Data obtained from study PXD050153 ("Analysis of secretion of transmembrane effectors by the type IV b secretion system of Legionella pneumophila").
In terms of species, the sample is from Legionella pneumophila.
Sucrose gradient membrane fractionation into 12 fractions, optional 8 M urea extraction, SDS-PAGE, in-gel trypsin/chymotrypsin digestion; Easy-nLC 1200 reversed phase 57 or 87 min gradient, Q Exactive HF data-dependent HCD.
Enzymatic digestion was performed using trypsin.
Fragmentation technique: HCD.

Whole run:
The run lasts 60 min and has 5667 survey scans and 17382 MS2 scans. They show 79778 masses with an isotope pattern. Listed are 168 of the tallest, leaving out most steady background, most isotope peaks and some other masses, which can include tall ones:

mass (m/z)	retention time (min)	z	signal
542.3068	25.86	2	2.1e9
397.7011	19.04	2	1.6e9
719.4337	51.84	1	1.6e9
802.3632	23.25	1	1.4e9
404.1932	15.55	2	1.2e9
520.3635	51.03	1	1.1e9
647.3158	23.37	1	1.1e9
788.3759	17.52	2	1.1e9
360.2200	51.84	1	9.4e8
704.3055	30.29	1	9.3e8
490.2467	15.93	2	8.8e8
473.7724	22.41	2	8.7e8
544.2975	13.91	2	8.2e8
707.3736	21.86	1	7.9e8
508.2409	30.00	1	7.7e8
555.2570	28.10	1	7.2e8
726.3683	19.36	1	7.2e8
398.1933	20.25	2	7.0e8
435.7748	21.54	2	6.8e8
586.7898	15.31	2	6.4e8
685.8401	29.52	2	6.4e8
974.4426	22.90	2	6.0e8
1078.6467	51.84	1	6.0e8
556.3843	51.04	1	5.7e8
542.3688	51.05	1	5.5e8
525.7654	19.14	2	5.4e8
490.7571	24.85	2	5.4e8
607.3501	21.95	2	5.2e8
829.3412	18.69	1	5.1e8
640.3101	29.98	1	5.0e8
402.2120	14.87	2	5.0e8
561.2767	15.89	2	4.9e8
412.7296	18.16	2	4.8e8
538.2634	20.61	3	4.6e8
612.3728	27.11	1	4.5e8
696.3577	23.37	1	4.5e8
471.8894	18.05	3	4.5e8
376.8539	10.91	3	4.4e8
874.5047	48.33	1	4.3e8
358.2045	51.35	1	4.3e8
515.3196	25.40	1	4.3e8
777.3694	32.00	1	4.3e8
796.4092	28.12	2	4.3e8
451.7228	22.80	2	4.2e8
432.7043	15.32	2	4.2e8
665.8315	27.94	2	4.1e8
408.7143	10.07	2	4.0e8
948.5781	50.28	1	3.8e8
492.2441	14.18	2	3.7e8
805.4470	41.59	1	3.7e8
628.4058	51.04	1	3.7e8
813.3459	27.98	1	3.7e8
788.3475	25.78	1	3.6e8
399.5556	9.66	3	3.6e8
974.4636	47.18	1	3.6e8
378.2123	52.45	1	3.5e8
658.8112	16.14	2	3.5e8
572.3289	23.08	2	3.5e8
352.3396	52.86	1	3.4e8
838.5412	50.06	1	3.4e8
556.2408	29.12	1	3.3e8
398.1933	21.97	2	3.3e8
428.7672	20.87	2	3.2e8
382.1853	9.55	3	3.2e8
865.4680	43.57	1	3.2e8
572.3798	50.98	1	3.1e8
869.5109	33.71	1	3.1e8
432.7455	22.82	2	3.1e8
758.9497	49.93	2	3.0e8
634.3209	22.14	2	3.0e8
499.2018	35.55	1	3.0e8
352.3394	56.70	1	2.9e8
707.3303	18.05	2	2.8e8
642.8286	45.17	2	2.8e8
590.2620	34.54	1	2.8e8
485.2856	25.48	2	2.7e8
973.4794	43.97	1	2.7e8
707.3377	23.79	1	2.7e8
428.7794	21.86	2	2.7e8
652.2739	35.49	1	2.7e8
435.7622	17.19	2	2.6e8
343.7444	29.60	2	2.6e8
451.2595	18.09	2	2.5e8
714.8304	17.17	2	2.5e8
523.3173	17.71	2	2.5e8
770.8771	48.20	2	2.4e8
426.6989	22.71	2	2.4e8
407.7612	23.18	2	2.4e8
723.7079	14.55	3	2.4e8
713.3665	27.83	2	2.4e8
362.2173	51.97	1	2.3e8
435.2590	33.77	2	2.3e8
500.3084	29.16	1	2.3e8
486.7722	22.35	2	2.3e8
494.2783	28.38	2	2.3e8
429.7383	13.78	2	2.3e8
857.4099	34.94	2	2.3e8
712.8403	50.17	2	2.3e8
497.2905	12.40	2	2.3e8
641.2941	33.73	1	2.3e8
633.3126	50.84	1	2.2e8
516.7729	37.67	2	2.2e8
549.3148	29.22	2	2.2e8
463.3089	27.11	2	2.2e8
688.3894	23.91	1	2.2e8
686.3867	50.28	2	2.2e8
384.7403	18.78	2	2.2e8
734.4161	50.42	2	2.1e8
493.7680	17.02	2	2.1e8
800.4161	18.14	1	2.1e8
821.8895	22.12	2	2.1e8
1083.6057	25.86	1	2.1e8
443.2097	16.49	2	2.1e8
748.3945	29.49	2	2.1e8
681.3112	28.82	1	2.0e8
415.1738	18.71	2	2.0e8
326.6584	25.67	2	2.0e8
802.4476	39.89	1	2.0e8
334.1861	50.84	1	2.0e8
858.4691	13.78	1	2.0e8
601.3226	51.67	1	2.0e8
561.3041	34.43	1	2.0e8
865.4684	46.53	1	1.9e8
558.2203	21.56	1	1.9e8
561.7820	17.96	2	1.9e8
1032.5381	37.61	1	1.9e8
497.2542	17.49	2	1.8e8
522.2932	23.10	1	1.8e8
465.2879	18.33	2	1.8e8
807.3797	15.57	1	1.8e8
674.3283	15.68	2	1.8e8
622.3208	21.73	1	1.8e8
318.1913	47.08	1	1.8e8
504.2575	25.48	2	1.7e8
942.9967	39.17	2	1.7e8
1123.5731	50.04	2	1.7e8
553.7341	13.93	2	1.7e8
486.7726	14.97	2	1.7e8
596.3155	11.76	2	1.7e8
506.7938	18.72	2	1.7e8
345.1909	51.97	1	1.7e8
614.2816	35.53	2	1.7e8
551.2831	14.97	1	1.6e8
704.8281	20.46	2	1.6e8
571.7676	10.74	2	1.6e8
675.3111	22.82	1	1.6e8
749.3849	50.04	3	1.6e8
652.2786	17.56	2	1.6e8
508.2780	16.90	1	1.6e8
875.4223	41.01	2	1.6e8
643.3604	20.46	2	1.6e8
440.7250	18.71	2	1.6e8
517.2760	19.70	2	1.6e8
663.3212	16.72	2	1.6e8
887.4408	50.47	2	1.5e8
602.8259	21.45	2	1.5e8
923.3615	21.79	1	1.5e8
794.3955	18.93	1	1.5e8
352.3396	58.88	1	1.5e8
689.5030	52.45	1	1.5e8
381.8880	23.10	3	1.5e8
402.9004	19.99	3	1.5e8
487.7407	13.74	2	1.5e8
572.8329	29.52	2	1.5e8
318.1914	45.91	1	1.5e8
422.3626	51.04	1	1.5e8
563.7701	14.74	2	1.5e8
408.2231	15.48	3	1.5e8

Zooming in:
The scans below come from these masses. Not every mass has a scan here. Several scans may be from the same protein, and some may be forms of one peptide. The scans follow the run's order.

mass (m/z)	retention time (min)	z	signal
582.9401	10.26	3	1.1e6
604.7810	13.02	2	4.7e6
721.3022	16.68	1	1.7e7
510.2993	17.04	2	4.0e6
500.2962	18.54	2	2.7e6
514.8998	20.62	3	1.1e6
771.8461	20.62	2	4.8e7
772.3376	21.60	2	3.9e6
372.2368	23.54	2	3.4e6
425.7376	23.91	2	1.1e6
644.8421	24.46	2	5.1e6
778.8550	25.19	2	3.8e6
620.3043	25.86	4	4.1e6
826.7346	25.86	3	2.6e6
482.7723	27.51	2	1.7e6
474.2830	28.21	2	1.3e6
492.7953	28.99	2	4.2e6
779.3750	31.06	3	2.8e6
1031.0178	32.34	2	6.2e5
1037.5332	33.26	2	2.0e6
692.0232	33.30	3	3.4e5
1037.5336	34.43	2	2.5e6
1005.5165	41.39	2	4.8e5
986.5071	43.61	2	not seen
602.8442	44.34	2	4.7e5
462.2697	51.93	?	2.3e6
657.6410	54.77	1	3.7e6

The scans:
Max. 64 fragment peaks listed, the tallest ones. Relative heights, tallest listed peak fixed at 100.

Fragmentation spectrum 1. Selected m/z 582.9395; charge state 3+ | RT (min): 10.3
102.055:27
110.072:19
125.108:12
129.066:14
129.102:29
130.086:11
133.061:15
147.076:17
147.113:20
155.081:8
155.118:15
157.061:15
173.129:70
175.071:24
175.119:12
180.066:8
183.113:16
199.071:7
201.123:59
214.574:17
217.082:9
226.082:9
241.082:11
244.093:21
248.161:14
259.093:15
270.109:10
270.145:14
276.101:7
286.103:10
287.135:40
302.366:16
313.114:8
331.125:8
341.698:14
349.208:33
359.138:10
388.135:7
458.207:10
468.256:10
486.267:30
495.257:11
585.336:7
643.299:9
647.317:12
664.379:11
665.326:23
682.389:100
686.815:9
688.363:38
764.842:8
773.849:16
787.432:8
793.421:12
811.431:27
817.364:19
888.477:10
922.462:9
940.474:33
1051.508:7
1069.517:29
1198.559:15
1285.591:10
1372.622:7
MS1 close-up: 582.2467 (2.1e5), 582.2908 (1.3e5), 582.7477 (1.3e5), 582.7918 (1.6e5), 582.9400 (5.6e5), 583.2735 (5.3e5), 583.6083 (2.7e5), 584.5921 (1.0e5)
Proposed peptides: {"LSSSSSEEEEPVHTTK": "99%"}
Protein: Lpg2884 family Dot/Icm T4SS effector (JBJ86_03875, A0AAN5PF52)
Labelled peaks:
m/z 102.06: Imm-E
m/z 110.07: Imm-H
m/z 129.10: y1-H2O+
m/z 130.09: y1-NH3+
m/z 147.08: internal-SS-CO
m/z 147.11: y1+
m/z 157.06: internal-SS-H2O
m/z 173.13: a2+
m/z 175.07: internal-SS
m/z 183.11: b2-H2O+
m/z 199.07: internal-SE-H2O
m/z 201.12: b2+
m/z 217.08: internal-SE
m/z 241.08: internal-EE-H2O
m/z 248.16: y2+
m/z 259.09: internal-EE
m/z 270.15: b3-H2O+
m/z 341.70: y6++
m/z 349.21: y3+
m/z 388.14: internal-EEE
m/z 468.26: y4-H2O+
m/z 486.27: y4+
m/z 585.34: y5+
m/z 643.30: y11++
m/z 664.38: y6-H2O+
m/z 682.39: y6+
m/z 686.82: y12++
m/z 764.84: y14-H2O++
m/z 773.85: y14++
m/z 793.42: y7-H2O+
m/z 811.43: y7+
m/z 817.36: y15++
m/z 922.46: y8-H2O+
m/z 940.47: y8+
m/z 1051.51: y9-H2O+
m/z 1069.52: y9+
m/z 1198.56: y10+
m/z 1285.59: y11+
m/z 1372.62: y12+

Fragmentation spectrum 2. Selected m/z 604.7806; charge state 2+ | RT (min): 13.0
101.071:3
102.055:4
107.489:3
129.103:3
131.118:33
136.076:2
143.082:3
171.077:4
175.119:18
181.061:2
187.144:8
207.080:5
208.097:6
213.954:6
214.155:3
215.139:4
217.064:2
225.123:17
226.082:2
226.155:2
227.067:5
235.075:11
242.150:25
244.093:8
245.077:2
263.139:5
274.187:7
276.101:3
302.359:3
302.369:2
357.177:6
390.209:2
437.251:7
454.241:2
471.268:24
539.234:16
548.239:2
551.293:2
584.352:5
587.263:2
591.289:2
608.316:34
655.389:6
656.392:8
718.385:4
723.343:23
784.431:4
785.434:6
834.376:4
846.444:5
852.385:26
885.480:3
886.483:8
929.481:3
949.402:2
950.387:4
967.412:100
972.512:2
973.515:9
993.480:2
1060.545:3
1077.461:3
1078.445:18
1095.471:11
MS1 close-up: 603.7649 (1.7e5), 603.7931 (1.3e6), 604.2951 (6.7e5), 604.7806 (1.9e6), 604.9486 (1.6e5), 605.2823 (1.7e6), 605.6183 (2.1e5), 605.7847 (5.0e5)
Proposed peptides: {"IQDEDGNYVR": "99%"}
Protein: Lpg2884 family Dot/Icm T4SS effector (JBJ86_03875, A0AAN5PF52)
Labelled peaks:
m/z 101.07: Imm-Q
m/z 102.06: Imm-E
m/z 136.08: Imm-Y
m/z 175.12: y1+
m/z 214.16: a2+
m/z 225.12: b2-NH3+
m/z 227.07: internal-DE-H2O
m/z 242.15: b2+
m/z 244.09: internal-QD
m/z 245.08: internal-DE
m/z 263.14: internal-YV
m/z 274.19: y2+
m/z 357.18: b3+
m/z 437.25: y3+
m/z 539.23: y9-H2O++
m/z 548.24: y9++
m/z 551.29: y4+
m/z 591.29: y5-NH3+
m/z 608.32: y5+
m/z 723.34: y6+
m/z 834.38: y7-H2O+
m/z 852.39: y7+
m/z 949.40: y8-H2O+
m/z 950.39: y8-NH3+
m/z 967.41: y8+
m/z 1077.46: y9-H2O+
m/z 1078.45: y9-NH3+
m/z 1095.47: y9+

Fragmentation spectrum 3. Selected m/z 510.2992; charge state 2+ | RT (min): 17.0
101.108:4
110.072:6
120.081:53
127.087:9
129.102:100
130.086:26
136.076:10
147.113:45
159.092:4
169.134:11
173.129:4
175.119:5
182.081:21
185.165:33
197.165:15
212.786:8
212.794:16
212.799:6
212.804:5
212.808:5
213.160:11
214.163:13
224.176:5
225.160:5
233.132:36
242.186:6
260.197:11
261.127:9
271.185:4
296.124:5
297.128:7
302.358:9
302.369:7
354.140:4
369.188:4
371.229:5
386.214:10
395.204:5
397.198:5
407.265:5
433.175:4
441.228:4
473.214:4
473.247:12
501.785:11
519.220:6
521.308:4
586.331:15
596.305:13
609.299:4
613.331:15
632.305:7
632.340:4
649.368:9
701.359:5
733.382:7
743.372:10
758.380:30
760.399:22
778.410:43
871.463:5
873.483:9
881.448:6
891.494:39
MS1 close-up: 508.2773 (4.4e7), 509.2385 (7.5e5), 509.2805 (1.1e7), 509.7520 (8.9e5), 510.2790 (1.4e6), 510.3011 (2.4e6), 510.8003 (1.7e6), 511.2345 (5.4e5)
Proposed peptides: {"KLEM[+15.9949]EILK": "55%"}
Protein: site-specific DNA-methyltransferase (adenine-specific) (JBK99_02400, A0AAN5SWK7), if the peptide is right
Labelled peaks:
m/z 101.11: a1+
m/z 129.10: y1-H2O+
m/z 130.09: y1-NH3+
m/z 147.11: y1+
m/z 224.18: b2-H2O+
m/z 225.16: b2-NH3+
m/z 242.19: b2+
m/z 260.20: y2+
m/z 371.23: b3+
m/z 501.79: parent-NH3++
m/z 519.22: internal-LEM[+15.9949]E
m/z 632.34: y5-NH3+
m/z 649.37: y5+
m/z 743.37: b6-NH3+
m/z 760.40: b6+
m/z 778.41: y6+
m/z 873.48: b7+
m/z 891.49: y7+

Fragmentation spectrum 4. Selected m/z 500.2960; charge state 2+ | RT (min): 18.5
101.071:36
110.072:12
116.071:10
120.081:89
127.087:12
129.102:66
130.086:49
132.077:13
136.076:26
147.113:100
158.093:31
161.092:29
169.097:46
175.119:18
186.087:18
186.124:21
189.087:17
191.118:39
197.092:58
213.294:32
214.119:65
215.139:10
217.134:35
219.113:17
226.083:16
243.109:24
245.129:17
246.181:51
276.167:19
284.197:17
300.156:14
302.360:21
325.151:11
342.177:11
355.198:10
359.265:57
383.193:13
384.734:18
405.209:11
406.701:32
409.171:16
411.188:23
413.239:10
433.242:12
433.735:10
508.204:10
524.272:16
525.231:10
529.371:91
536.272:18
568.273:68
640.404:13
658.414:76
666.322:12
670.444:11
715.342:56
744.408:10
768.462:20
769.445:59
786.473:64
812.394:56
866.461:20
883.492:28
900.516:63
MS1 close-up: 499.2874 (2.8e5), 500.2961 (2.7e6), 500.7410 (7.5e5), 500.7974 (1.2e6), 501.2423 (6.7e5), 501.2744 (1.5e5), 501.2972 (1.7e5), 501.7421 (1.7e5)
Proposed peptides: {"VNQEGILVK": "99%"}
Protein: LigA, interaptin (lpg0693, Q5ZXN8)
Labelled peaks:
m/z 101.07: Imm-Q
m/z 129.10: y1-H2O+
m/z 130.09: y1-NH3+
m/z 147.11: y1+
m/z 186.12: a2+
m/z 197.09: b2-NH3+
m/z 214.12: b2+
m/z 243.11: internal-NQ
m/z 246.18: y2+
m/z 284.20: internal-GIL
m/z 300.16: internal-EGI
m/z 325.15: b3-NH3+
m/z 342.18: b3+
m/z 359.27: y3+
m/z 384.73: y7-H2O++
m/z 413.24: internal-EGIL
m/z 529.37: y5+
m/z 640.40: y6-H2O+
m/z 658.41: y6+
m/z 768.46: y7-H2O+
m/z 769.45: y7-NH3+
m/z 786.47: y7+
m/z 883.49: y8-NH3+
m/z 900.52: y8+

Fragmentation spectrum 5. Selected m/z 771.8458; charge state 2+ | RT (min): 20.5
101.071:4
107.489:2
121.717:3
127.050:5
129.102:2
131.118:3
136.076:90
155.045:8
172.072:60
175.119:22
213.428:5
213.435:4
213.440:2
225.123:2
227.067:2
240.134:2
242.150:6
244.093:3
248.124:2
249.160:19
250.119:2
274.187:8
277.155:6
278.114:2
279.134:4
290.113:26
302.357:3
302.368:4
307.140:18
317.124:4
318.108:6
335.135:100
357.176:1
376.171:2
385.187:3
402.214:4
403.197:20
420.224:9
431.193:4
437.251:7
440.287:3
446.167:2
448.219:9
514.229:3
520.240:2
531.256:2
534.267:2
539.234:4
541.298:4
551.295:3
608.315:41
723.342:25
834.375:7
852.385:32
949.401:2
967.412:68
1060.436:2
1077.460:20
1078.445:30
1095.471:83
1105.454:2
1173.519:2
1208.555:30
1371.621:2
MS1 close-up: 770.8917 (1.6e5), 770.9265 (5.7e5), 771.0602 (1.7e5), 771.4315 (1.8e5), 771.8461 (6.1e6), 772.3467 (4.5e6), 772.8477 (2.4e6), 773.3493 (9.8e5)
Against scan 2, this peptide measures about 334.13 Da heavier. The peaks in common include that scan's y2+, y3+, y4+, y5+, y6+, y7+, y8+ and y9+.
Proposed peptides: {"GNYIQDEDGNYVR": "99%"}
Protein: Lpg2884 family Dot/Icm T4SS effector (JBJ86_03875, A0AAN5PF52)
Labelled peaks:
m/z 101.07: Imm-Q
m/z 136.08: Imm-Y
m/z 155.05: b2-NH3+
m/z 172.07: b2+
m/z 175.12: y1+
m/z 242.15: internal-IQ
m/z 244.09: internal-QD
m/z 249.16: internal-YI-CO
m/z 250.12: internal-NY-CO
m/z 274.19: y2+
m/z 277.16: internal-YI
m/z 278.11: internal-NY
m/z 307.14: a3+
m/z 317.12: b3-H2O+
m/z 318.11: b3-NH3+
m/z 335.14: b3+
m/z 357.18: internal-IQD
m/z 420.22: y3-NH3+
m/z 431.19: b4-NH3+
m/z 437.25: y3+
m/z 448.22: b4+
m/z 520.24: internal-YIQD
m/z 534.27: y4-NH3+
m/z 539.23: y9-H2O++
m/z 551.30: y4+
m/z 608.32: y5+
m/z 723.34: y6+
m/z 834.38: y7-H2O+
m/z 852.39: y7+
m/z 949.40: y8-H2O+
m/z 967.41: y8+
m/z 1077.46: y9-H2O+
m/z 1078.45: y9-NH3+
m/z 1095.47: y9+
m/z 1208.56: y10+
m/z 1371.62: y11+

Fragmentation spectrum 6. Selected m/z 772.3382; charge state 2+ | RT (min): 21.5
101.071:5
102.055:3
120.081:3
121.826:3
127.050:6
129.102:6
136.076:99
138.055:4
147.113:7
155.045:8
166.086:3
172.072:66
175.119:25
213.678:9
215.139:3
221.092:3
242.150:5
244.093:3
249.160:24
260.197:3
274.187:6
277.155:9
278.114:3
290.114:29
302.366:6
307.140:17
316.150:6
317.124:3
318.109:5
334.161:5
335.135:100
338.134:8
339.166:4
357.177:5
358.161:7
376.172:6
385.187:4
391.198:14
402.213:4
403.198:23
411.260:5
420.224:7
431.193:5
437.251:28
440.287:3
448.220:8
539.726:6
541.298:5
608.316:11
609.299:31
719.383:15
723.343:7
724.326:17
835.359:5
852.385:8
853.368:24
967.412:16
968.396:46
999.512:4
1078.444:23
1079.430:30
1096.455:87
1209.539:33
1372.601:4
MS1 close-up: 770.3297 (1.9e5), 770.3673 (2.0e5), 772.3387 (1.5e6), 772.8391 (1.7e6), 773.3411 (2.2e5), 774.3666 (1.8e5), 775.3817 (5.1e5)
Compared with scan 5, the neutral mass is about 0.98 Da heavier. Recurring here: that scan's b2+, b3+, b4+, y1+, y2+ and y3+. Moved by the same mass: that scan's y5+ to 609.30, y6+ to 724.33, y7+ to 853.37, y8+ to 968.40, y9+ to 1096.46.
Proposed peptides: {"GNYIQDEDGN[+0.9840]YVR": "98%"}
Protein: Lpg2884 family Dot/Icm T4SS effector (JBJ86_03875, A0AAN5PF52)
Labelled peaks:
m/z 101.07: Imm-Q
m/z 102.06: Imm-E
m/z 136.08: Imm-Y
m/z 155.05: b2-NH3+
m/z 172.07: b2+
m/z 175.12: y1+
m/z 242.15: internal-IQ
m/z 244.09: internal-QD
m/z 249.16: internal-YI-CO
m/z 274.19: y2+
m/z 277.16: internal-YI
m/z 278.11: internal-NY
m/z 307.14: a3+
m/z 317.12: b3-H2O+
m/z 318.11: b3-NH3+
m/z 335.14: b3+
m/z 357.18: internal-IQD
m/z 391.20: internal-NYI
m/z 420.22: y3-NH3+
m/z 431.19: b4-NH3+
m/z 437.25: y3+
m/z 448.22: b4+
m/z 539.73: y9-H2O++
m/z 609.30: y5+
m/z 724.33: y6+
m/z 835.36: y7-H2O+
m/z 853.37: y7+
m/z 968.40: y8+
m/z 1078.44: y9-H2O+
m/z 1079.43: y9-NH3+
m/z 1096.46: y9+
m/z 1209.54: y10+
m/z 1372.60: y11+

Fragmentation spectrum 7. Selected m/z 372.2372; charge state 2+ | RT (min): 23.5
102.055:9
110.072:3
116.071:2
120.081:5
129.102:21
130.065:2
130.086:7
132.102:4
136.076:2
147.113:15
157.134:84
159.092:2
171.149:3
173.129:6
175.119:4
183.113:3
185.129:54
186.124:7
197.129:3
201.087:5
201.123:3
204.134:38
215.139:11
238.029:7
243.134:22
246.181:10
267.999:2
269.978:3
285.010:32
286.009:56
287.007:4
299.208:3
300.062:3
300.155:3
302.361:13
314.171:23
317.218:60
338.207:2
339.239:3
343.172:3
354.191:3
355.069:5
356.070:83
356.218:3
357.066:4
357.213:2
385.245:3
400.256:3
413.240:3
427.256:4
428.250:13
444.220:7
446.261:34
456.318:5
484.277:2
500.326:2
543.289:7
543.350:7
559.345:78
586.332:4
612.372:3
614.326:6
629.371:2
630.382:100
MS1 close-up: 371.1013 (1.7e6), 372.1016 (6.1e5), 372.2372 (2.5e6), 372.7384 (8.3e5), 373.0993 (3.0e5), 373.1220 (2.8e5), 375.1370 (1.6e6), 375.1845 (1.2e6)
Proposed peptides: {"IAIELGK": "90%"}
Labelled peaks:
m/z 102.06: Imm-E
m/z 129.10: y1-H2O+
m/z 130.09: y1-NH3+
m/z 147.11: y1+
m/z 157.13: a2+
m/z 185.13: b2+
m/z 186.12: y2-H2O+
m/z 204.13: y2+
m/z 215.14: internal-IE-CO
m/z 243.13: internal-IE
m/z 299.21: y3-H2O+
m/z 300.16: internal-ELG
m/z 314.17: internal-AIE
m/z 317.22: y3+
m/z 338.21: internal-IEL-H2O
m/z 356.22: internal-IEL
m/z 413.24: internal-IELG
m/z 427.26: b4+
m/z 428.25: y4-H2O+
m/z 446.26: y4+
m/z 559.35: y5+
m/z 612.37: y6-H2O+
m/z 630.38: y6+

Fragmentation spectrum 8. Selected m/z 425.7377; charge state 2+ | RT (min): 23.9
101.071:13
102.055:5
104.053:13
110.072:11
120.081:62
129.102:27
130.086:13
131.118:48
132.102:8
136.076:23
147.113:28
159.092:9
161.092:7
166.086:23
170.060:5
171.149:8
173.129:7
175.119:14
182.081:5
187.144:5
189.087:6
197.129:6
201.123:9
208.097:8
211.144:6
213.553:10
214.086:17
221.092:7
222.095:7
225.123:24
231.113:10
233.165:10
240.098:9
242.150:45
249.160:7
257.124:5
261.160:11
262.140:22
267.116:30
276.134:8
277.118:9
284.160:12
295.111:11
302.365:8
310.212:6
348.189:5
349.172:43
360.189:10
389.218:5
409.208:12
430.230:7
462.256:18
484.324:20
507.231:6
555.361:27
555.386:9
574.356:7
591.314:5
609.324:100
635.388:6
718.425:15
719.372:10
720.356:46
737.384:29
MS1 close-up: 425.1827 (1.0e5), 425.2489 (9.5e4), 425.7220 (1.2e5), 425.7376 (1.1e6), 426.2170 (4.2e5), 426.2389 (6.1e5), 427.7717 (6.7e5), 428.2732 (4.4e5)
Proposed peptides: {"IQFLSDK": "99%"}
Protein: LigA, interaptin (lpg0693, Q5ZXN8)
Labelled peaks:
m/z 101.07: Imm-Q
m/z 120.08: Imm-F
m/z 129.10: y1-H2O+
m/z 130.09: y1-NH3+
m/z 147.11: y1+
m/z 173.13: internal-LS-CO
m/z 201.12: internal-LS
m/z 225.12: b2-NH3+
m/z 233.17: internal-FL-CO
m/z 242.15: b2+
m/z 261.16: internal-FL
m/z 262.14: y2+
m/z 276.13: internal-QF
m/z 348.19: internal-FLS
m/z 349.17: y3+
m/z 360.19: y6-H2O++
m/z 389.22: b3+
m/z 462.26: y4+
m/z 591.31: y5-H2O+
m/z 609.32: y5+
m/z 719.37: y6-H2O+
m/z 720.36: y6-NH3+
m/z 737.38: y6+

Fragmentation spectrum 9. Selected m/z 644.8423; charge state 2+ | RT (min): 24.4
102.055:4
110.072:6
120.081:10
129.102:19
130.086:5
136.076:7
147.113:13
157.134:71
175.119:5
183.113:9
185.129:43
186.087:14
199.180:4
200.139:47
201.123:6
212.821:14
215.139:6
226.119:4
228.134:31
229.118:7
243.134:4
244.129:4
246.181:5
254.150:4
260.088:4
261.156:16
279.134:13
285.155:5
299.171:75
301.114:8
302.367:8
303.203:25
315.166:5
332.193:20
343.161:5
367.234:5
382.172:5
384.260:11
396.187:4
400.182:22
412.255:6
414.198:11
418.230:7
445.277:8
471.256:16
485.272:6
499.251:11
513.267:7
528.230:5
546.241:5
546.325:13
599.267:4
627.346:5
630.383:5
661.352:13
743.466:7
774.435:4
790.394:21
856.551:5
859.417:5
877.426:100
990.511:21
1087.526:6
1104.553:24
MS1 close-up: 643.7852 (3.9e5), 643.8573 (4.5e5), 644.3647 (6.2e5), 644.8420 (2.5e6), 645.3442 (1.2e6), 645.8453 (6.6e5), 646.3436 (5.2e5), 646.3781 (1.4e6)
Proposed peptides: {"ALNISEDTLANK": "99%"}
Protein: Two component histidine kinase, GGDEF domain protein/EAL domain protein (csrD, A0A378K697)
Labelled peaks:
m/z 102.06: Imm-E
m/z 129.10: y1-H2O+
m/z 130.09: y1-NH3+
m/z 147.11: y1+
m/z 157.13: a2+
m/z 183.11: internal-IS-H2O
m/z 185.13: b2+
m/z 186.09: internal-AN
m/z 200.14: internal-LN-CO
m/z 201.12: internal-IS
m/z 215.14: internal-TL
m/z 228.13: internal-LN
m/z 244.13: y2-NH3+
m/z 261.16: y2+
m/z 299.17: b3+
m/z 315.17: y3-NH3+
m/z 332.19: y3+
m/z 384.26: a4+
m/z 412.26: b4+
m/z 445.28: y4+
m/z 546.33: y5+
m/z 661.35: y6+
m/z 790.39: y7+
m/z 859.42: y8-H2O+
m/z 877.43: y8+
m/z 990.51: y9+
m/z 1087.53: y10-NH3+
m/z 1104.55: y10+

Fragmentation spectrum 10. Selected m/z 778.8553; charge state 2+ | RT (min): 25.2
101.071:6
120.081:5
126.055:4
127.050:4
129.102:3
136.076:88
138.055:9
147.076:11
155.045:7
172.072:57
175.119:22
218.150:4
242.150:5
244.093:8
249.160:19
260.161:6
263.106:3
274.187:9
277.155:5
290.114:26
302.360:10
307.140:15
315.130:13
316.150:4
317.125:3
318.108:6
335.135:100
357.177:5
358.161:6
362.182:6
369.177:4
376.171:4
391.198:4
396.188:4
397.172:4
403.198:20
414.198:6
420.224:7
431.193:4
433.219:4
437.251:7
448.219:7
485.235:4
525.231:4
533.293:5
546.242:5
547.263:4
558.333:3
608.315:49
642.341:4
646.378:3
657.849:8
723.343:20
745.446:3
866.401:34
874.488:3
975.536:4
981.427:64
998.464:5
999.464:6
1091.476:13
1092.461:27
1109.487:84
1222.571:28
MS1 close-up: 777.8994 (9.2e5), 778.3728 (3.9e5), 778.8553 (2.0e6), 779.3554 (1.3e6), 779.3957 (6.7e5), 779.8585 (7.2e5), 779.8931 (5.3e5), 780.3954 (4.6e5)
Relative to scan 5, this peptide measures about 14.02 Da heavier. Recurring here: that scan's b2+, b3+, b4+, y1+, y2+, y3+, y5+ and y6+. Moved by the same mass: that scan's y7+ to 866.40, y8+ to 981.43, y9+ to 1109.49, y10+ to 1222.57.
Proposed peptides: {"GNYIQDE[+14.0157]DGNYVR": "90%"}
Protein: Lpg2884 family Dot/Icm T4SS effector (JBJ86_03875, A0AAN5PF52)
Labelled peaks:
m/z 101.07: Imm-Q
m/z 136.08: Imm-Y
m/z 155.05: b2-NH3+
m/z 172.07: b2+
m/z 175.12: y1+
m/z 242.15: internal-IQ
m/z 244.09: internal-QD
m/z 249.16: internal-YI-CO
m/z 274.19: y2+
m/z 277.16: internal-YI
m/z 307.14: a3+
m/z 317.13: b3-H2O+
m/z 318.11: b3-NH3+
m/z 335.14: b3+
m/z 357.18: internal-IQD
m/z 391.20: internal-NYI
m/z 420.22: y3-NH3+
m/z 431.19: b4-NH3+
m/z 437.25: y3+
m/z 448.22: b4+
m/z 546.24: y9-H2O++
m/z 608.32: y5+
m/z 723.34: y6+
m/z 866.40: y7+
m/z 981.43: y8+
m/z 1091.48: y9-H2O+
m/z 1092.46: y9-NH3+
m/z 1109.49: y9+
m/z 1222.57: y10+

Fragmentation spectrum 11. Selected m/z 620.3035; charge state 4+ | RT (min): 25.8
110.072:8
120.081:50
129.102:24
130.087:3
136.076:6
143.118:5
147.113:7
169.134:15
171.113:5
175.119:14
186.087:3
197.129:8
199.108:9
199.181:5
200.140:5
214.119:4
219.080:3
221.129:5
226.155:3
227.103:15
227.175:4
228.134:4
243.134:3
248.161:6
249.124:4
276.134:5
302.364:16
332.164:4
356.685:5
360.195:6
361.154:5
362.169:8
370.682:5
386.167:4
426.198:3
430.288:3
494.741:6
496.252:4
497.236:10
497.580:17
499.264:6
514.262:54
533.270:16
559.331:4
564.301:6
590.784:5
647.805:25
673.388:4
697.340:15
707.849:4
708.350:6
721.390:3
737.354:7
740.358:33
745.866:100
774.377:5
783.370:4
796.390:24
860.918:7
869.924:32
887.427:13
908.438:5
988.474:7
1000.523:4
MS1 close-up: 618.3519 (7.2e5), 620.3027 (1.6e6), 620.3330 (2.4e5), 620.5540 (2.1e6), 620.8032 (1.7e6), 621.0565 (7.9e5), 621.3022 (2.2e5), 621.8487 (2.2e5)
Proposed peptides: {"KPSSNPEFTPVNDETFEEVRR": "99%"}
Protein: Lpg2884 family Dot/Icm T4SS effector (JBJ86_03875, A0AAN5PF52)
Labelled peaks:
m/z 120.08: Imm-F
m/z 169.13: internal-PV-CO
m/z 171.11: internal-TP-CO
m/z 175.12: y1+
m/z 197.13: internal-PV
m/z 199.11: internal-TP
m/z 214.12: internal-VN
m/z 226.16: b2+
m/z 227.10: internal-PE
m/z 249.12: b5-NH3++
m/z 362.17: b7-NH3++
m/z 370.68: b7++
m/z 386.17: internal-PSSN
m/z 426.20: internal-PVND
m/z 430.29: y3+
m/z 494.74: b9++
m/z 496.25: b5-H2O+
m/z 497.24: b5-NH3+
m/z 497.58: y12+++
m/z 514.26: b5+
m/z 533.27: y8++
m/z 559.33: y4+
m/z 590.78: y9++
m/z 647.81: y10++
m/z 697.34: y11++
m/z 737.35: y12-NH3++
m/z 740.36: b7+
m/z 745.87: y12++
m/z 796.39: y13++
m/z 860.92: y14-H2O++
m/z 869.92: y14++
m/z 887.43: b8+
m/z 988.47: b9+

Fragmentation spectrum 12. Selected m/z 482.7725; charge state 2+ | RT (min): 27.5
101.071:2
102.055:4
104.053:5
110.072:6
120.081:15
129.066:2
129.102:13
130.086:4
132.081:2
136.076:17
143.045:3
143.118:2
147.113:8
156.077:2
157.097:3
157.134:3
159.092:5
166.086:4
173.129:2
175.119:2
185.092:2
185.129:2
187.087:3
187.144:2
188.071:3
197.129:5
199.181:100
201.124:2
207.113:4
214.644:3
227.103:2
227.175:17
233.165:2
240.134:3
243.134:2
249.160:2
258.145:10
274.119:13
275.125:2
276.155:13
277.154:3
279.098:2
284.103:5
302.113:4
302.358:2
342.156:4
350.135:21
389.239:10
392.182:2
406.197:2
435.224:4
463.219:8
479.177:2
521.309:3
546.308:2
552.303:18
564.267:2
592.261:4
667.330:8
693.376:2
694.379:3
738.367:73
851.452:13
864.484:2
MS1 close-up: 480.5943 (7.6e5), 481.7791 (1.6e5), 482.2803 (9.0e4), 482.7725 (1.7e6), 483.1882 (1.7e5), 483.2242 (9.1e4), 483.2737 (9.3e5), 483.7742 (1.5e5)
Proposed peptides: {"LIADYLEK": "99%"}
Protein: LigA, interaptin (lpg0693, Q5ZXN8)
Labelled peaks:
m/z 102.06: Imm-E
m/z 129.10: y1-H2O+
m/z 130.09: y1-NH3+
m/z 136.08: Imm-Y
m/z 147.11: y1+
m/z 157.13: internal-IA-CO
m/z 185.13: internal-IA
m/z 199.18: a2+
m/z 227.18: b2+
m/z 243.13: internal-LE
m/z 249.16: internal-YL-CO
m/z 258.15: y2-H2O+
m/z 276.16: y2+
m/z 277.15: internal-YL
m/z 279.10: internal-DY
m/z 350.14: internal-ADY
m/z 389.24: y3+
m/z 392.18: internal-DYL
m/z 406.20: internal-YLE
m/z 463.22: internal-IADY
m/z 552.30: y4+
m/z 667.33: y5+
m/z 738.37: y6+
m/z 851.45: y7+

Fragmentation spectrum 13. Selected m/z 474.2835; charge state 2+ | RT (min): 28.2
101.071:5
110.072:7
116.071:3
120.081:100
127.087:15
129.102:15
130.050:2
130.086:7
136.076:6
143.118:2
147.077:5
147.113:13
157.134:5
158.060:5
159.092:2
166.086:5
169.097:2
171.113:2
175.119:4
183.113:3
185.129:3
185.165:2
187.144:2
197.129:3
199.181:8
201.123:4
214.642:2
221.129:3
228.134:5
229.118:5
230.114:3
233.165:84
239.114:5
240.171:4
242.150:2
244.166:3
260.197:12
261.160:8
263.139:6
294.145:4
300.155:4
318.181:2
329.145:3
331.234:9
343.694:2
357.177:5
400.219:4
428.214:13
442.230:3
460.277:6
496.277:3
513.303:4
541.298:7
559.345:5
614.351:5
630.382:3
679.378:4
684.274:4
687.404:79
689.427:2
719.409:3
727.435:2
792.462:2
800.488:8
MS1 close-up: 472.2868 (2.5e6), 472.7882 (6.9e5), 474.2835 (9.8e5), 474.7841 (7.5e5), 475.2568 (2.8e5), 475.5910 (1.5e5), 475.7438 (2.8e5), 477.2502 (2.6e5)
Proposed peptides: {"FIGAVEALK": "99%"}
Protein: Lpg2555 family Dot/Icm T4SS effector hydrolase (O6C86_04475, A0AAP3MCG1)
Labelled peaks:
m/z 120.08: Imm-F
m/z 129.10: y1-H2O+
m/z 130.09: y1-NH3+
m/z 143.12: internal-IG-CO
m/z 147.11: y1+
m/z 157.13: internal-AL-CO
m/z 171.11: internal-IG
m/z 185.13: internal-AL
m/z 201.12: internal-VE-CO
m/z 228.13: internal-GAV
m/z 229.12: internal-VE
m/z 233.17: a2+
m/z 242.15: internal-IGA
m/z 260.20: y2+
m/z 261.16: b2+
m/z 300.16: internal-AVE
m/z 318.18: b3+
m/z 331.23: y3+
m/z 357.18: internal-GAVE
m/z 460.28: y4+
m/z 559.35: y5+
m/z 630.38: y6+
m/z 687.40: y7+
m/z 800.49: y8+

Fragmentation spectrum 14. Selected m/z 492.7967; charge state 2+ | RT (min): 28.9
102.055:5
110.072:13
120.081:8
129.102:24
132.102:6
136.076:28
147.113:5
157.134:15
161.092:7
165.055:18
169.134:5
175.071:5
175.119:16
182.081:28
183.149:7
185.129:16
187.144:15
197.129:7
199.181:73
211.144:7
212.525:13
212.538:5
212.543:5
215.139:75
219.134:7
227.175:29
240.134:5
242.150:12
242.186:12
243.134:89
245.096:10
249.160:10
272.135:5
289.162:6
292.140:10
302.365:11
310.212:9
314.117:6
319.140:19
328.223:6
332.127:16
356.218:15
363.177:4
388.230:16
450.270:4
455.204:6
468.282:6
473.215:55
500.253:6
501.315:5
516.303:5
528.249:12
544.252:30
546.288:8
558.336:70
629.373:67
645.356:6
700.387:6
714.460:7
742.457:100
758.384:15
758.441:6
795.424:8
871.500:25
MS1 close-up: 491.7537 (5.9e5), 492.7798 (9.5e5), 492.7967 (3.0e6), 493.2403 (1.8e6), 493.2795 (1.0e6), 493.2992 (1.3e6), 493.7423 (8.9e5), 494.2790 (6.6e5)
Proposed peptides: {"LELLNLNR": "75%"}
Protein: LigA, interaptin (lpg0693, Q5ZXN8), if the peptide is right
Labelled peaks:
m/z 102.06: Imm-E
m/z 175.12: y1+
m/z 215.14: a2+
m/z 243.13: b2+
m/z 272.14: y2-NH3+
m/z 289.16: y2+
m/z 328.22: a3+
m/z 356.22: b3+
m/z 629.37: y5+
m/z 742.46: y6+
m/z 871.50: y7+

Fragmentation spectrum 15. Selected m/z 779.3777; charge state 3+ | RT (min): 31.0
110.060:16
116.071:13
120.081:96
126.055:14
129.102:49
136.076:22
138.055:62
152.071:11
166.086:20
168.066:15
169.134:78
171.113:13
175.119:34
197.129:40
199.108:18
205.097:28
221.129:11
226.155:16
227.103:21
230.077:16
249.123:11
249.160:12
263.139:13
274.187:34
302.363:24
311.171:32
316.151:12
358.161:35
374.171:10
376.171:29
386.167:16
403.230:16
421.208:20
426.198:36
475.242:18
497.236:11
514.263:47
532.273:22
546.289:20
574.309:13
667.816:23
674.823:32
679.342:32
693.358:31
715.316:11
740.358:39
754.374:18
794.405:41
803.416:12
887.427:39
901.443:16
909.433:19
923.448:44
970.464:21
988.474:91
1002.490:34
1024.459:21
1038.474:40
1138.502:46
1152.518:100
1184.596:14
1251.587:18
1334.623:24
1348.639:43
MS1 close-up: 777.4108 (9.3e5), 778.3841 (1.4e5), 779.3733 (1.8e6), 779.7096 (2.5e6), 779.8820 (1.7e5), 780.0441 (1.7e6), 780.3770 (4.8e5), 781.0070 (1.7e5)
Against scan 11, this peptide measures about 142.07 Da lighter. Shared peaks include that scan's b2+, b5+, b7+, b8+, b9+ and y1+. Shifted by that mass, divided by the ion's charge: that scan's y12++ to 674.82 (y11++ here).
Proposed peptides: {"KPSSNPEFTPVNDETFE[+14.0157]EVR": "80%"}
Protein: Lpg2884 family Dot/Icm T4SS effector (JBJ86_03875, A0AAN5PF52), if the peptide is right
Labelled peaks:
m/z 120.08: Imm-F
m/z 169.13: internal-PV-CO
m/z 171.11: internal-TP-CO
m/z 175.12: y1+
m/z 197.13: internal-PV
m/z 199.11: internal-TP
m/z 226.16: b2+
m/z 227.10: internal-PE
m/z 230.08: internal-ND
m/z 249.12: b5-NH3++
m/z 274.19: y2+
m/z 311.17: internal-PVN
m/z 374.17: internal-PEF
m/z 386.17: internal-PSSN
m/z 403.23: y3+
m/z 426.20: internal-PVND
m/z 497.24: b5-NH3+
m/z 514.26: b5+
m/z 546.29: y4+
m/z 674.82: y11++
m/z 693.36: y5+
m/z 740.36: b7+
m/z 794.41: y6+
m/z 887.43: b8+
m/z 923.45: y7+
m/z 970.46: b9-H2O+
m/z 988.47: b9+
m/z 1038.47: y8+
m/z 1152.52: y9+
m/z 1184.60: b11+
m/z 1251.59: y10+
m/z 1348.64: y11+

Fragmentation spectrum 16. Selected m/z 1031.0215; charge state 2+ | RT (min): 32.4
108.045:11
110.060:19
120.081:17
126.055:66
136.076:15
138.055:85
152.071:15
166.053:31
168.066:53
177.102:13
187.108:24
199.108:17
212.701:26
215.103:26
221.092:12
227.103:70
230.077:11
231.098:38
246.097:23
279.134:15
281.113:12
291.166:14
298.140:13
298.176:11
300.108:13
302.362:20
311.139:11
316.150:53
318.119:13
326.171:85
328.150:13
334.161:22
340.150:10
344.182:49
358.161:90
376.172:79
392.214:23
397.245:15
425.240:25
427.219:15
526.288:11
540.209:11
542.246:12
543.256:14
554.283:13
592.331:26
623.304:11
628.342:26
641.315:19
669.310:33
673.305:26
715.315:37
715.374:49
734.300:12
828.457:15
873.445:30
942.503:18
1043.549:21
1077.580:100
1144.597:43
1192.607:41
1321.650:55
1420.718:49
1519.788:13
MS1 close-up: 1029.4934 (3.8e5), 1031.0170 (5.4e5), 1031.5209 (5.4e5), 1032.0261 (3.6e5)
Proposed peptides: {"DVTPEVVEN[+0.9840]PTSTVSLTGSK": "99%"}
Protein: Lpg2884 family Dot/Icm T4SS effector (JBJ86_03875, A0AAN5PF52)
Labelled peaks:
m/z 187.11: a2+
m/z 215.10: b2+
m/z 291.17: y3+
m/z 298.14: b3-H2O+
m/z 298.18: internal-VTP
m/z 316.15: b3+
m/z 326.17: internal-PEV
m/z 328.15: internal-TPE
m/z 392.21: y4+
m/z 425.24: internal-PEVV
m/z 427.22: internal-VTPE
m/z 542.25: b5+
m/z 554.28: internal-PEVVE
m/z 592.33: y6+
m/z 623.30: b6-H2O+
m/z 641.32: b6+
m/z 669.31: internal-PEVVEN[+0.9840]
m/z 873.45: y17++
m/z 1077.58: y11+
m/z 1192.61: y12+
m/z 1321.65: y13+
m/z 1420.72: y14+
m/z 1519.79: y15+

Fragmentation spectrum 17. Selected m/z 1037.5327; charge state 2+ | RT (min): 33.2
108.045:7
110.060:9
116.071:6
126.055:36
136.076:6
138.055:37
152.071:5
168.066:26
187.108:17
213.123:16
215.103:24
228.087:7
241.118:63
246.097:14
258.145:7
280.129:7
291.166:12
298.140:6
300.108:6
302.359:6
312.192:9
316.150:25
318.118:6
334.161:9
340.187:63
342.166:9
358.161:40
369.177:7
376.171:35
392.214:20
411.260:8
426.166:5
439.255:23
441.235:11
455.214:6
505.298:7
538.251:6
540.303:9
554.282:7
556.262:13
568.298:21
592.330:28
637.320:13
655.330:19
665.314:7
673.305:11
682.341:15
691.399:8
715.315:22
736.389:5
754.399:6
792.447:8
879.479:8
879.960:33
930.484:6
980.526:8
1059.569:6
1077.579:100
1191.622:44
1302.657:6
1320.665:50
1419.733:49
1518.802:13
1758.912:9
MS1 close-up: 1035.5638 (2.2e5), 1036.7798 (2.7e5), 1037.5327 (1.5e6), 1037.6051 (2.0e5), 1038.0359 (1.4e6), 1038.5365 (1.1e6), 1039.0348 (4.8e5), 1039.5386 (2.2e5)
Relative to scan 16, the neutral mass is about 13.02 Da heavier. Recurring here: that scan's b2+, b3+, y3+, y4+, y6+ and y11+. Shifted by that mass, divided by the ion's charge: that scan's y17++ to 879.96.
Proposed peptides: {"DVTPE[+14.0157]VVENPTSTVSLTGSK": "90%"}
Protein: Lpg2884 family Dot/Icm T4SS effector (JBJ86_03875, A0AAN5PF52)
Labelled peaks:
m/z 187.11: a2+
m/z 213.12: internal-PE[+14.0157]-CO
m/z 215.10: b2+
m/z 241.12: internal-PE[+14.0157]
m/z 291.17: y3+
m/z 298.14: b3-H2O+
m/z 316.15: b3+
m/z 340.19: internal-PE[+14.0157]V
m/z 342.17: internal-TPE[+14.0157]
m/z 392.21: y4+
m/z 439.26: internal-PE[+14.0157]VV
m/z 441.24: internal-VTPE[+14.0157]
m/z 505.30: y5+
m/z 538.25: b5-H2O+
m/z 556.26: b5+
m/z 568.30: internal-PE[+14.0157]VVE
m/z 592.33: y6+
m/z 637.32: b6-H2O+
m/z 655.33: b6+
m/z 682.34: internal-PE[+14.0157]VVEN
m/z 691.40: y7+
m/z 736.39: b7-H2O+
m/z 754.40: b7+
m/z 792.45: y8+
m/z 879.48: y9+
m/z 879.96: y17++
m/z 930.48: y18++
m/z 980.53: y10+
m/z 1059.57: y11-H2O+
m/z 1077.58: y11+
m/z 1191.62: y12+
m/z 1302.66: y13-H2O+
m/z 1320.67: y13+
m/z 1419.73: y14+
m/z 1518.80: y15+
m/z 1758.91: y17+

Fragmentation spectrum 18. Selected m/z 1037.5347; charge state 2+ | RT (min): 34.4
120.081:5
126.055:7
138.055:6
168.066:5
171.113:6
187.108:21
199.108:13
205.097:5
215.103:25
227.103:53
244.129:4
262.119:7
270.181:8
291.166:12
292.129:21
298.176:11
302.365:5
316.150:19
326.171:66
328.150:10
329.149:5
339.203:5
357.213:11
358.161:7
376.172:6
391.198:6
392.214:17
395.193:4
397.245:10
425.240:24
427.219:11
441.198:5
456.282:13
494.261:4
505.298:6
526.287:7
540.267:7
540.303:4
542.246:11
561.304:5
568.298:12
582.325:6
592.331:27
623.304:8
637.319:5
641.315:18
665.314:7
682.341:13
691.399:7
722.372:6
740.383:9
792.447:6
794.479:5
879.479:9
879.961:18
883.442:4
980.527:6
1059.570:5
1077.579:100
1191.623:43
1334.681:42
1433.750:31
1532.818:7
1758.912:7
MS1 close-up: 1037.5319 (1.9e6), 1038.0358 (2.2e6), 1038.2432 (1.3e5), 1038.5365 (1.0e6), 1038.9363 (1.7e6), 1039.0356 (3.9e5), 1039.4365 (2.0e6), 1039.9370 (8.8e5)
The same precursor as scan 17. A modification may sit on another residue here, which would move the fragments between the two sites. Shared peaks include that scan's y7+, y8+, y9+, y10+, y11+, y12+, y17+ and y17++.
Proposed peptides: {"DVTPEVVE[+14.0157]NPTSTVSLTGSK": "90%"}
Protein: Lpg2884 family Dot/Icm T4SS effector (JBJ86_03875, A0AAN5PF52)
Labelled peaks:
m/z 171.11: internal-TP-CO
m/z 187.11: a2+
m/z 199.11: internal-TP
m/z 215.10: b2+
m/z 227.10: internal-PE
m/z 291.17: y3+
m/z 298.18: internal-VTP
m/z 316.15: b3+
m/z 326.17: internal-PEV
m/z 328.15: internal-TPE
m/z 392.21: y4+
m/z 395.19: b4-H2O+
m/z 425.24: internal-PEVV
m/z 427.22: internal-VTPE
m/z 505.30: y5+
m/z 542.25: b5+
m/z 568.30: internal-PEVVE[+14.0157]
m/z 592.33: y6+
m/z 623.30: b6-H2O+
m/z 641.32: b6+
m/z 682.34: internal-PEVVE[+14.0157]N
m/z 691.40: y7+
m/z 722.37: b7-H2O+
m/z 740.38: b7+
m/z 792.45: y8+
m/z 879.48: y9+
m/z 879.96: y17++
m/z 883.44: b8+
m/z 980.53: y10+
m/z 1059.57: y11-H2O+
m/z 1077.58: y11+
m/z 1191.62: y12+
m/z 1334.68: y13+
m/z 1433.75: y14+
m/z 1532.82: y15+
m/z 1758.91: y17+

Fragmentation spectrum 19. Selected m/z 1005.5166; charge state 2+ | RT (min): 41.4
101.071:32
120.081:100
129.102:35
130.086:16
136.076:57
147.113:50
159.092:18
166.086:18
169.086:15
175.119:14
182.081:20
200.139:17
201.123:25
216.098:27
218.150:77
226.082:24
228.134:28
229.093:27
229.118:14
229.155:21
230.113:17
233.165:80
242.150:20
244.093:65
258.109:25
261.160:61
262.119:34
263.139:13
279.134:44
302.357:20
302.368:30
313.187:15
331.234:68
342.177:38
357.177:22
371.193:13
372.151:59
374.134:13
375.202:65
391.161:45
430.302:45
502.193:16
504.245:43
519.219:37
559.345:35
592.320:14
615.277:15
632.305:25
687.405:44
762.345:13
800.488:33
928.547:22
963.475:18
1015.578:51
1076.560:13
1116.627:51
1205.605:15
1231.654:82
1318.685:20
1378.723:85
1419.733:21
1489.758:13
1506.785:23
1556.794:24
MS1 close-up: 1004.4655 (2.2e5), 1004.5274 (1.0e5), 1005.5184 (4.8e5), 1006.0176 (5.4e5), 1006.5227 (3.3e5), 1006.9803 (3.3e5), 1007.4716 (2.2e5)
Proposed peptides: {"IFNEQFDTSQIQEVIAK": "99%"}
Protein: LigA, interaptin (lpg0693, Q5ZXN8)
Labelled peaks:
m/z 101.07: Imm-Q
m/z 120.08: Imm-F
m/z 129.10: y1-H2O+
m/z 130.09: y1-NH3+
m/z 147.11: y1+
m/z 200.14: y2-H2O+
m/z 201.12: y2-NH3+
m/z 216.10: internal-SQ
m/z 218.15: y2+
m/z 226.08: internal-NE-H2O
m/z 229.12: internal-EV
m/z 230.11: internal-EQ-CO
m/z 233.17: a2+
m/z 242.15: internal-QI
m/z 244.09: internal-NE
m/z 258.11: internal-EQ
m/z 261.16: b2+
m/z 262.12: internal-FN
m/z 331.23: y3+
m/z 357.18: internal-QEV
m/z 371.19: internal-IQE
m/z 372.15: internal-NEQ
m/z 375.20: b3+
m/z 391.16: internal-FNE
m/z 430.30: y4+
m/z 504.25: b4+
m/z 519.22: internal-FNEQ
m/z 559.35: y5+
m/z 615.28: b5-NH3+
m/z 632.31: b5+
m/z 687.41: y6+
m/z 762.35: b6-NH3+
m/z 800.49: y7+
m/z 928.55: y8+
m/z 1015.58: y9+
m/z 1116.63: y10+
m/z 1231.65: y11+
m/z 1378.72: y12+
m/z 1489.76: y13-NH3+
m/z 1506.79: y13+

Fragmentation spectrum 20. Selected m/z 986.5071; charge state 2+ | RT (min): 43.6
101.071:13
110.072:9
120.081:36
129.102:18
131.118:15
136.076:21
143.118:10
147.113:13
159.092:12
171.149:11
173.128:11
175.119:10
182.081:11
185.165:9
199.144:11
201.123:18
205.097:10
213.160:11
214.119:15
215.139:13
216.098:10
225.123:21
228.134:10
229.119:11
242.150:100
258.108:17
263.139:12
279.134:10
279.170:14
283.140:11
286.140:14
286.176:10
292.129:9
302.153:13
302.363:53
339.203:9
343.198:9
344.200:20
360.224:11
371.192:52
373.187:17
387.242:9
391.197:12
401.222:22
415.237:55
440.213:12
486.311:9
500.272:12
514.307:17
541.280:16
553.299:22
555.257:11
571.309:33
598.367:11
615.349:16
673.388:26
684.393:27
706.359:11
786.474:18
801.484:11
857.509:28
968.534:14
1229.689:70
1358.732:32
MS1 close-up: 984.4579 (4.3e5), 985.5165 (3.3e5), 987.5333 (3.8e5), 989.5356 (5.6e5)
Proposed peptides: no reliable match

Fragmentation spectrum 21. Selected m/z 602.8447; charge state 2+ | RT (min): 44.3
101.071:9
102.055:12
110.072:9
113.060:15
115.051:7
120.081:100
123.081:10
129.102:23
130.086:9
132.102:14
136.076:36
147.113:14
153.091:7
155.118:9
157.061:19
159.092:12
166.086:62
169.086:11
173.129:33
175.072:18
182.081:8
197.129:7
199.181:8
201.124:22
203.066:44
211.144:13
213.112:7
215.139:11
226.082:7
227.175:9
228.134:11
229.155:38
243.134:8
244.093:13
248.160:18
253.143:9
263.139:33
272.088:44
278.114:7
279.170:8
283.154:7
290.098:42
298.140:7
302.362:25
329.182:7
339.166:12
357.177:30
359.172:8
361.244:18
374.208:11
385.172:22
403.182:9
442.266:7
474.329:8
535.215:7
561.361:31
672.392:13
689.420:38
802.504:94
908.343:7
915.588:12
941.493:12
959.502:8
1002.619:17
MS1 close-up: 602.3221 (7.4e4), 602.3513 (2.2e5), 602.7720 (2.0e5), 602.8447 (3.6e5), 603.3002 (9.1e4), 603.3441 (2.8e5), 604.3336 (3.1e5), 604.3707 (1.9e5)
Proposed peptides: {"SDSILQSLLTK": "99%"}
Protein: LigA, interaptin (lpg0693, Q5ZXN8)
Labelled peaks:
m/z 101.07: Imm-Q
m/z 129.10: y1-H2O+
m/z 130.09: y1-NH3+
m/z 147.11: y1+
m/z 175.07: a2+
m/z 203.07: b2+
m/z 248.16: y2+
m/z 272.09: b3-H2O+
m/z 290.10: b3+
m/z 329.18: internal-LQS
m/z 361.24: y3+
m/z 385.17: b4-H2O+
m/z 403.18: b4+
m/z 442.27: internal-SILQ
m/z 474.33: y4+
m/z 561.36: y5+
m/z 672.39: y6-NH3+
m/z 689.42: y6+
m/z 802.50: y7+
m/z 915.59: y8+
m/z 1002.62: y9+

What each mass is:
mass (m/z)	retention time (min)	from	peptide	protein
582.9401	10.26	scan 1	LSSSSSEEEEPVHTTK	Lpg2884 family Dot/Icm T4SS effector (A0AAN5PF52)
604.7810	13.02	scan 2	IQDEDGNYVR	Lpg2884 family Dot/Icm T4SS effector (A0AAN5PF52)
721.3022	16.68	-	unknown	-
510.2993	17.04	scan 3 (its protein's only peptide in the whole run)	KLEM[+15.9949]EILK (uncertain)	site-specific DNA-methyltransferase (adenine-specific) (A0AAN5SWK7), if the peptide is right (rests on one peptide)
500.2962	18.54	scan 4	VNQEGILVK	LigA, interaptin (Q5ZXN8)
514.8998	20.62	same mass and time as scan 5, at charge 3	GNYIQDEDGNYVR	Lpg2884 family Dot/Icm T4SS effector (A0AAN5PF52)
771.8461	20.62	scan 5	GNYIQDEDGNYVR	Lpg2884 family Dot/Icm T4SS effector (A0AAN5PF52)
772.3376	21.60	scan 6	GNYIQDEDGN[+0.9840]YVR	Lpg2884 family Dot/Icm T4SS effector (A0AAN5PF52)
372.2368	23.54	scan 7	IAIELGK	-
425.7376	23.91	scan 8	IQFLSDK	LigA, interaptin (Q5ZXN8)
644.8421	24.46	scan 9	ALNISEDTLANK	csrD
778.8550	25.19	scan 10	GNYIQDE[+14.0157]DGNYVR	Lpg2884 family Dot/Icm T4SS effector (A0AAN5PF52)
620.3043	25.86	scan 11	KPSSNPEFTPVNDETFEEVRR	Lpg2884 family Dot/Icm T4SS effector (A0AAN5PF52)
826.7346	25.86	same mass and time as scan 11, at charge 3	KPSSNPEFTPVNDETFEEVRR	Lpg2884 family Dot/Icm T4SS effector (A0AAN5PF52)
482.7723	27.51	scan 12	LIADYLEK	LigA, interaptin (Q5ZXN8)
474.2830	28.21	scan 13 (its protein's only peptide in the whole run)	FIGAVEALK	Lpg2555 family Dot/Icm T4SS effector hydrolase (A0AAP3MCG1) (rests on one peptide)
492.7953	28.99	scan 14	LELLNLNR (uncertain)	LigA, interaptin (Q5ZXN8), if the peptide is right
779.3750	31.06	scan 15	KPSSNPEFTPVNDETFE[+14.0157]EVR (uncertain)	Lpg2884 family Dot/Icm T4SS effector (A0AAN5PF52), if the peptide is right
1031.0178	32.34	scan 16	DVTPEVVEN[+0.9840]PTSTVSLTGSK	Lpg2884 family Dot/Icm T4SS effector (A0AAN5PF52)
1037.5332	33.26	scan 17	DVTPE[+14.0157]VVENPTSTVSLTGSK	Lpg2884 family Dot/Icm T4SS effector (A0AAN5PF52)
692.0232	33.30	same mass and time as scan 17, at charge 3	DVTPE[+14.0157]VVENPTSTVSLTGSK	Lpg2884 family Dot/Icm T4SS effector (A0AAN5PF52)
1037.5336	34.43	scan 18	DVTPEVVE[+14.0157]NPTSTVSLTGSK	Lpg2884 family Dot/Icm T4SS effector (A0AAN5PF52)
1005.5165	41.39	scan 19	IFNEQFDTSQIQEVIAK	LigA, interaptin (Q5ZXN8)
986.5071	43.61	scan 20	unknown	-
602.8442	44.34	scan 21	SDSILQSLLTK	LigA, interaptin (Q5ZXN8)
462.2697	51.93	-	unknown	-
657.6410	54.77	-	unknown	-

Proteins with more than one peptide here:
- Scans 1, 2, 5, 6, 10, 11, 16, 17 and 18: 5 peptides of Lpg2884 family Dot/Icm T4SS effector (JBJ86_03875, A0AAN5PF52). These scans cover residues 35-47, 166-186, 204-219 and 226-245 of its 245 residues. Scan 15 may belong here too.
- Scans 4, 8, 12, 19 and 21: 5 peptides of LigA, interaptin (lpg0693, Q5ZXN8). These scans cover residues 219-227, 232-248, 403-410, 1299-1309 and 1340-1346 of its 1426 residues. Scan 14 may belong here too.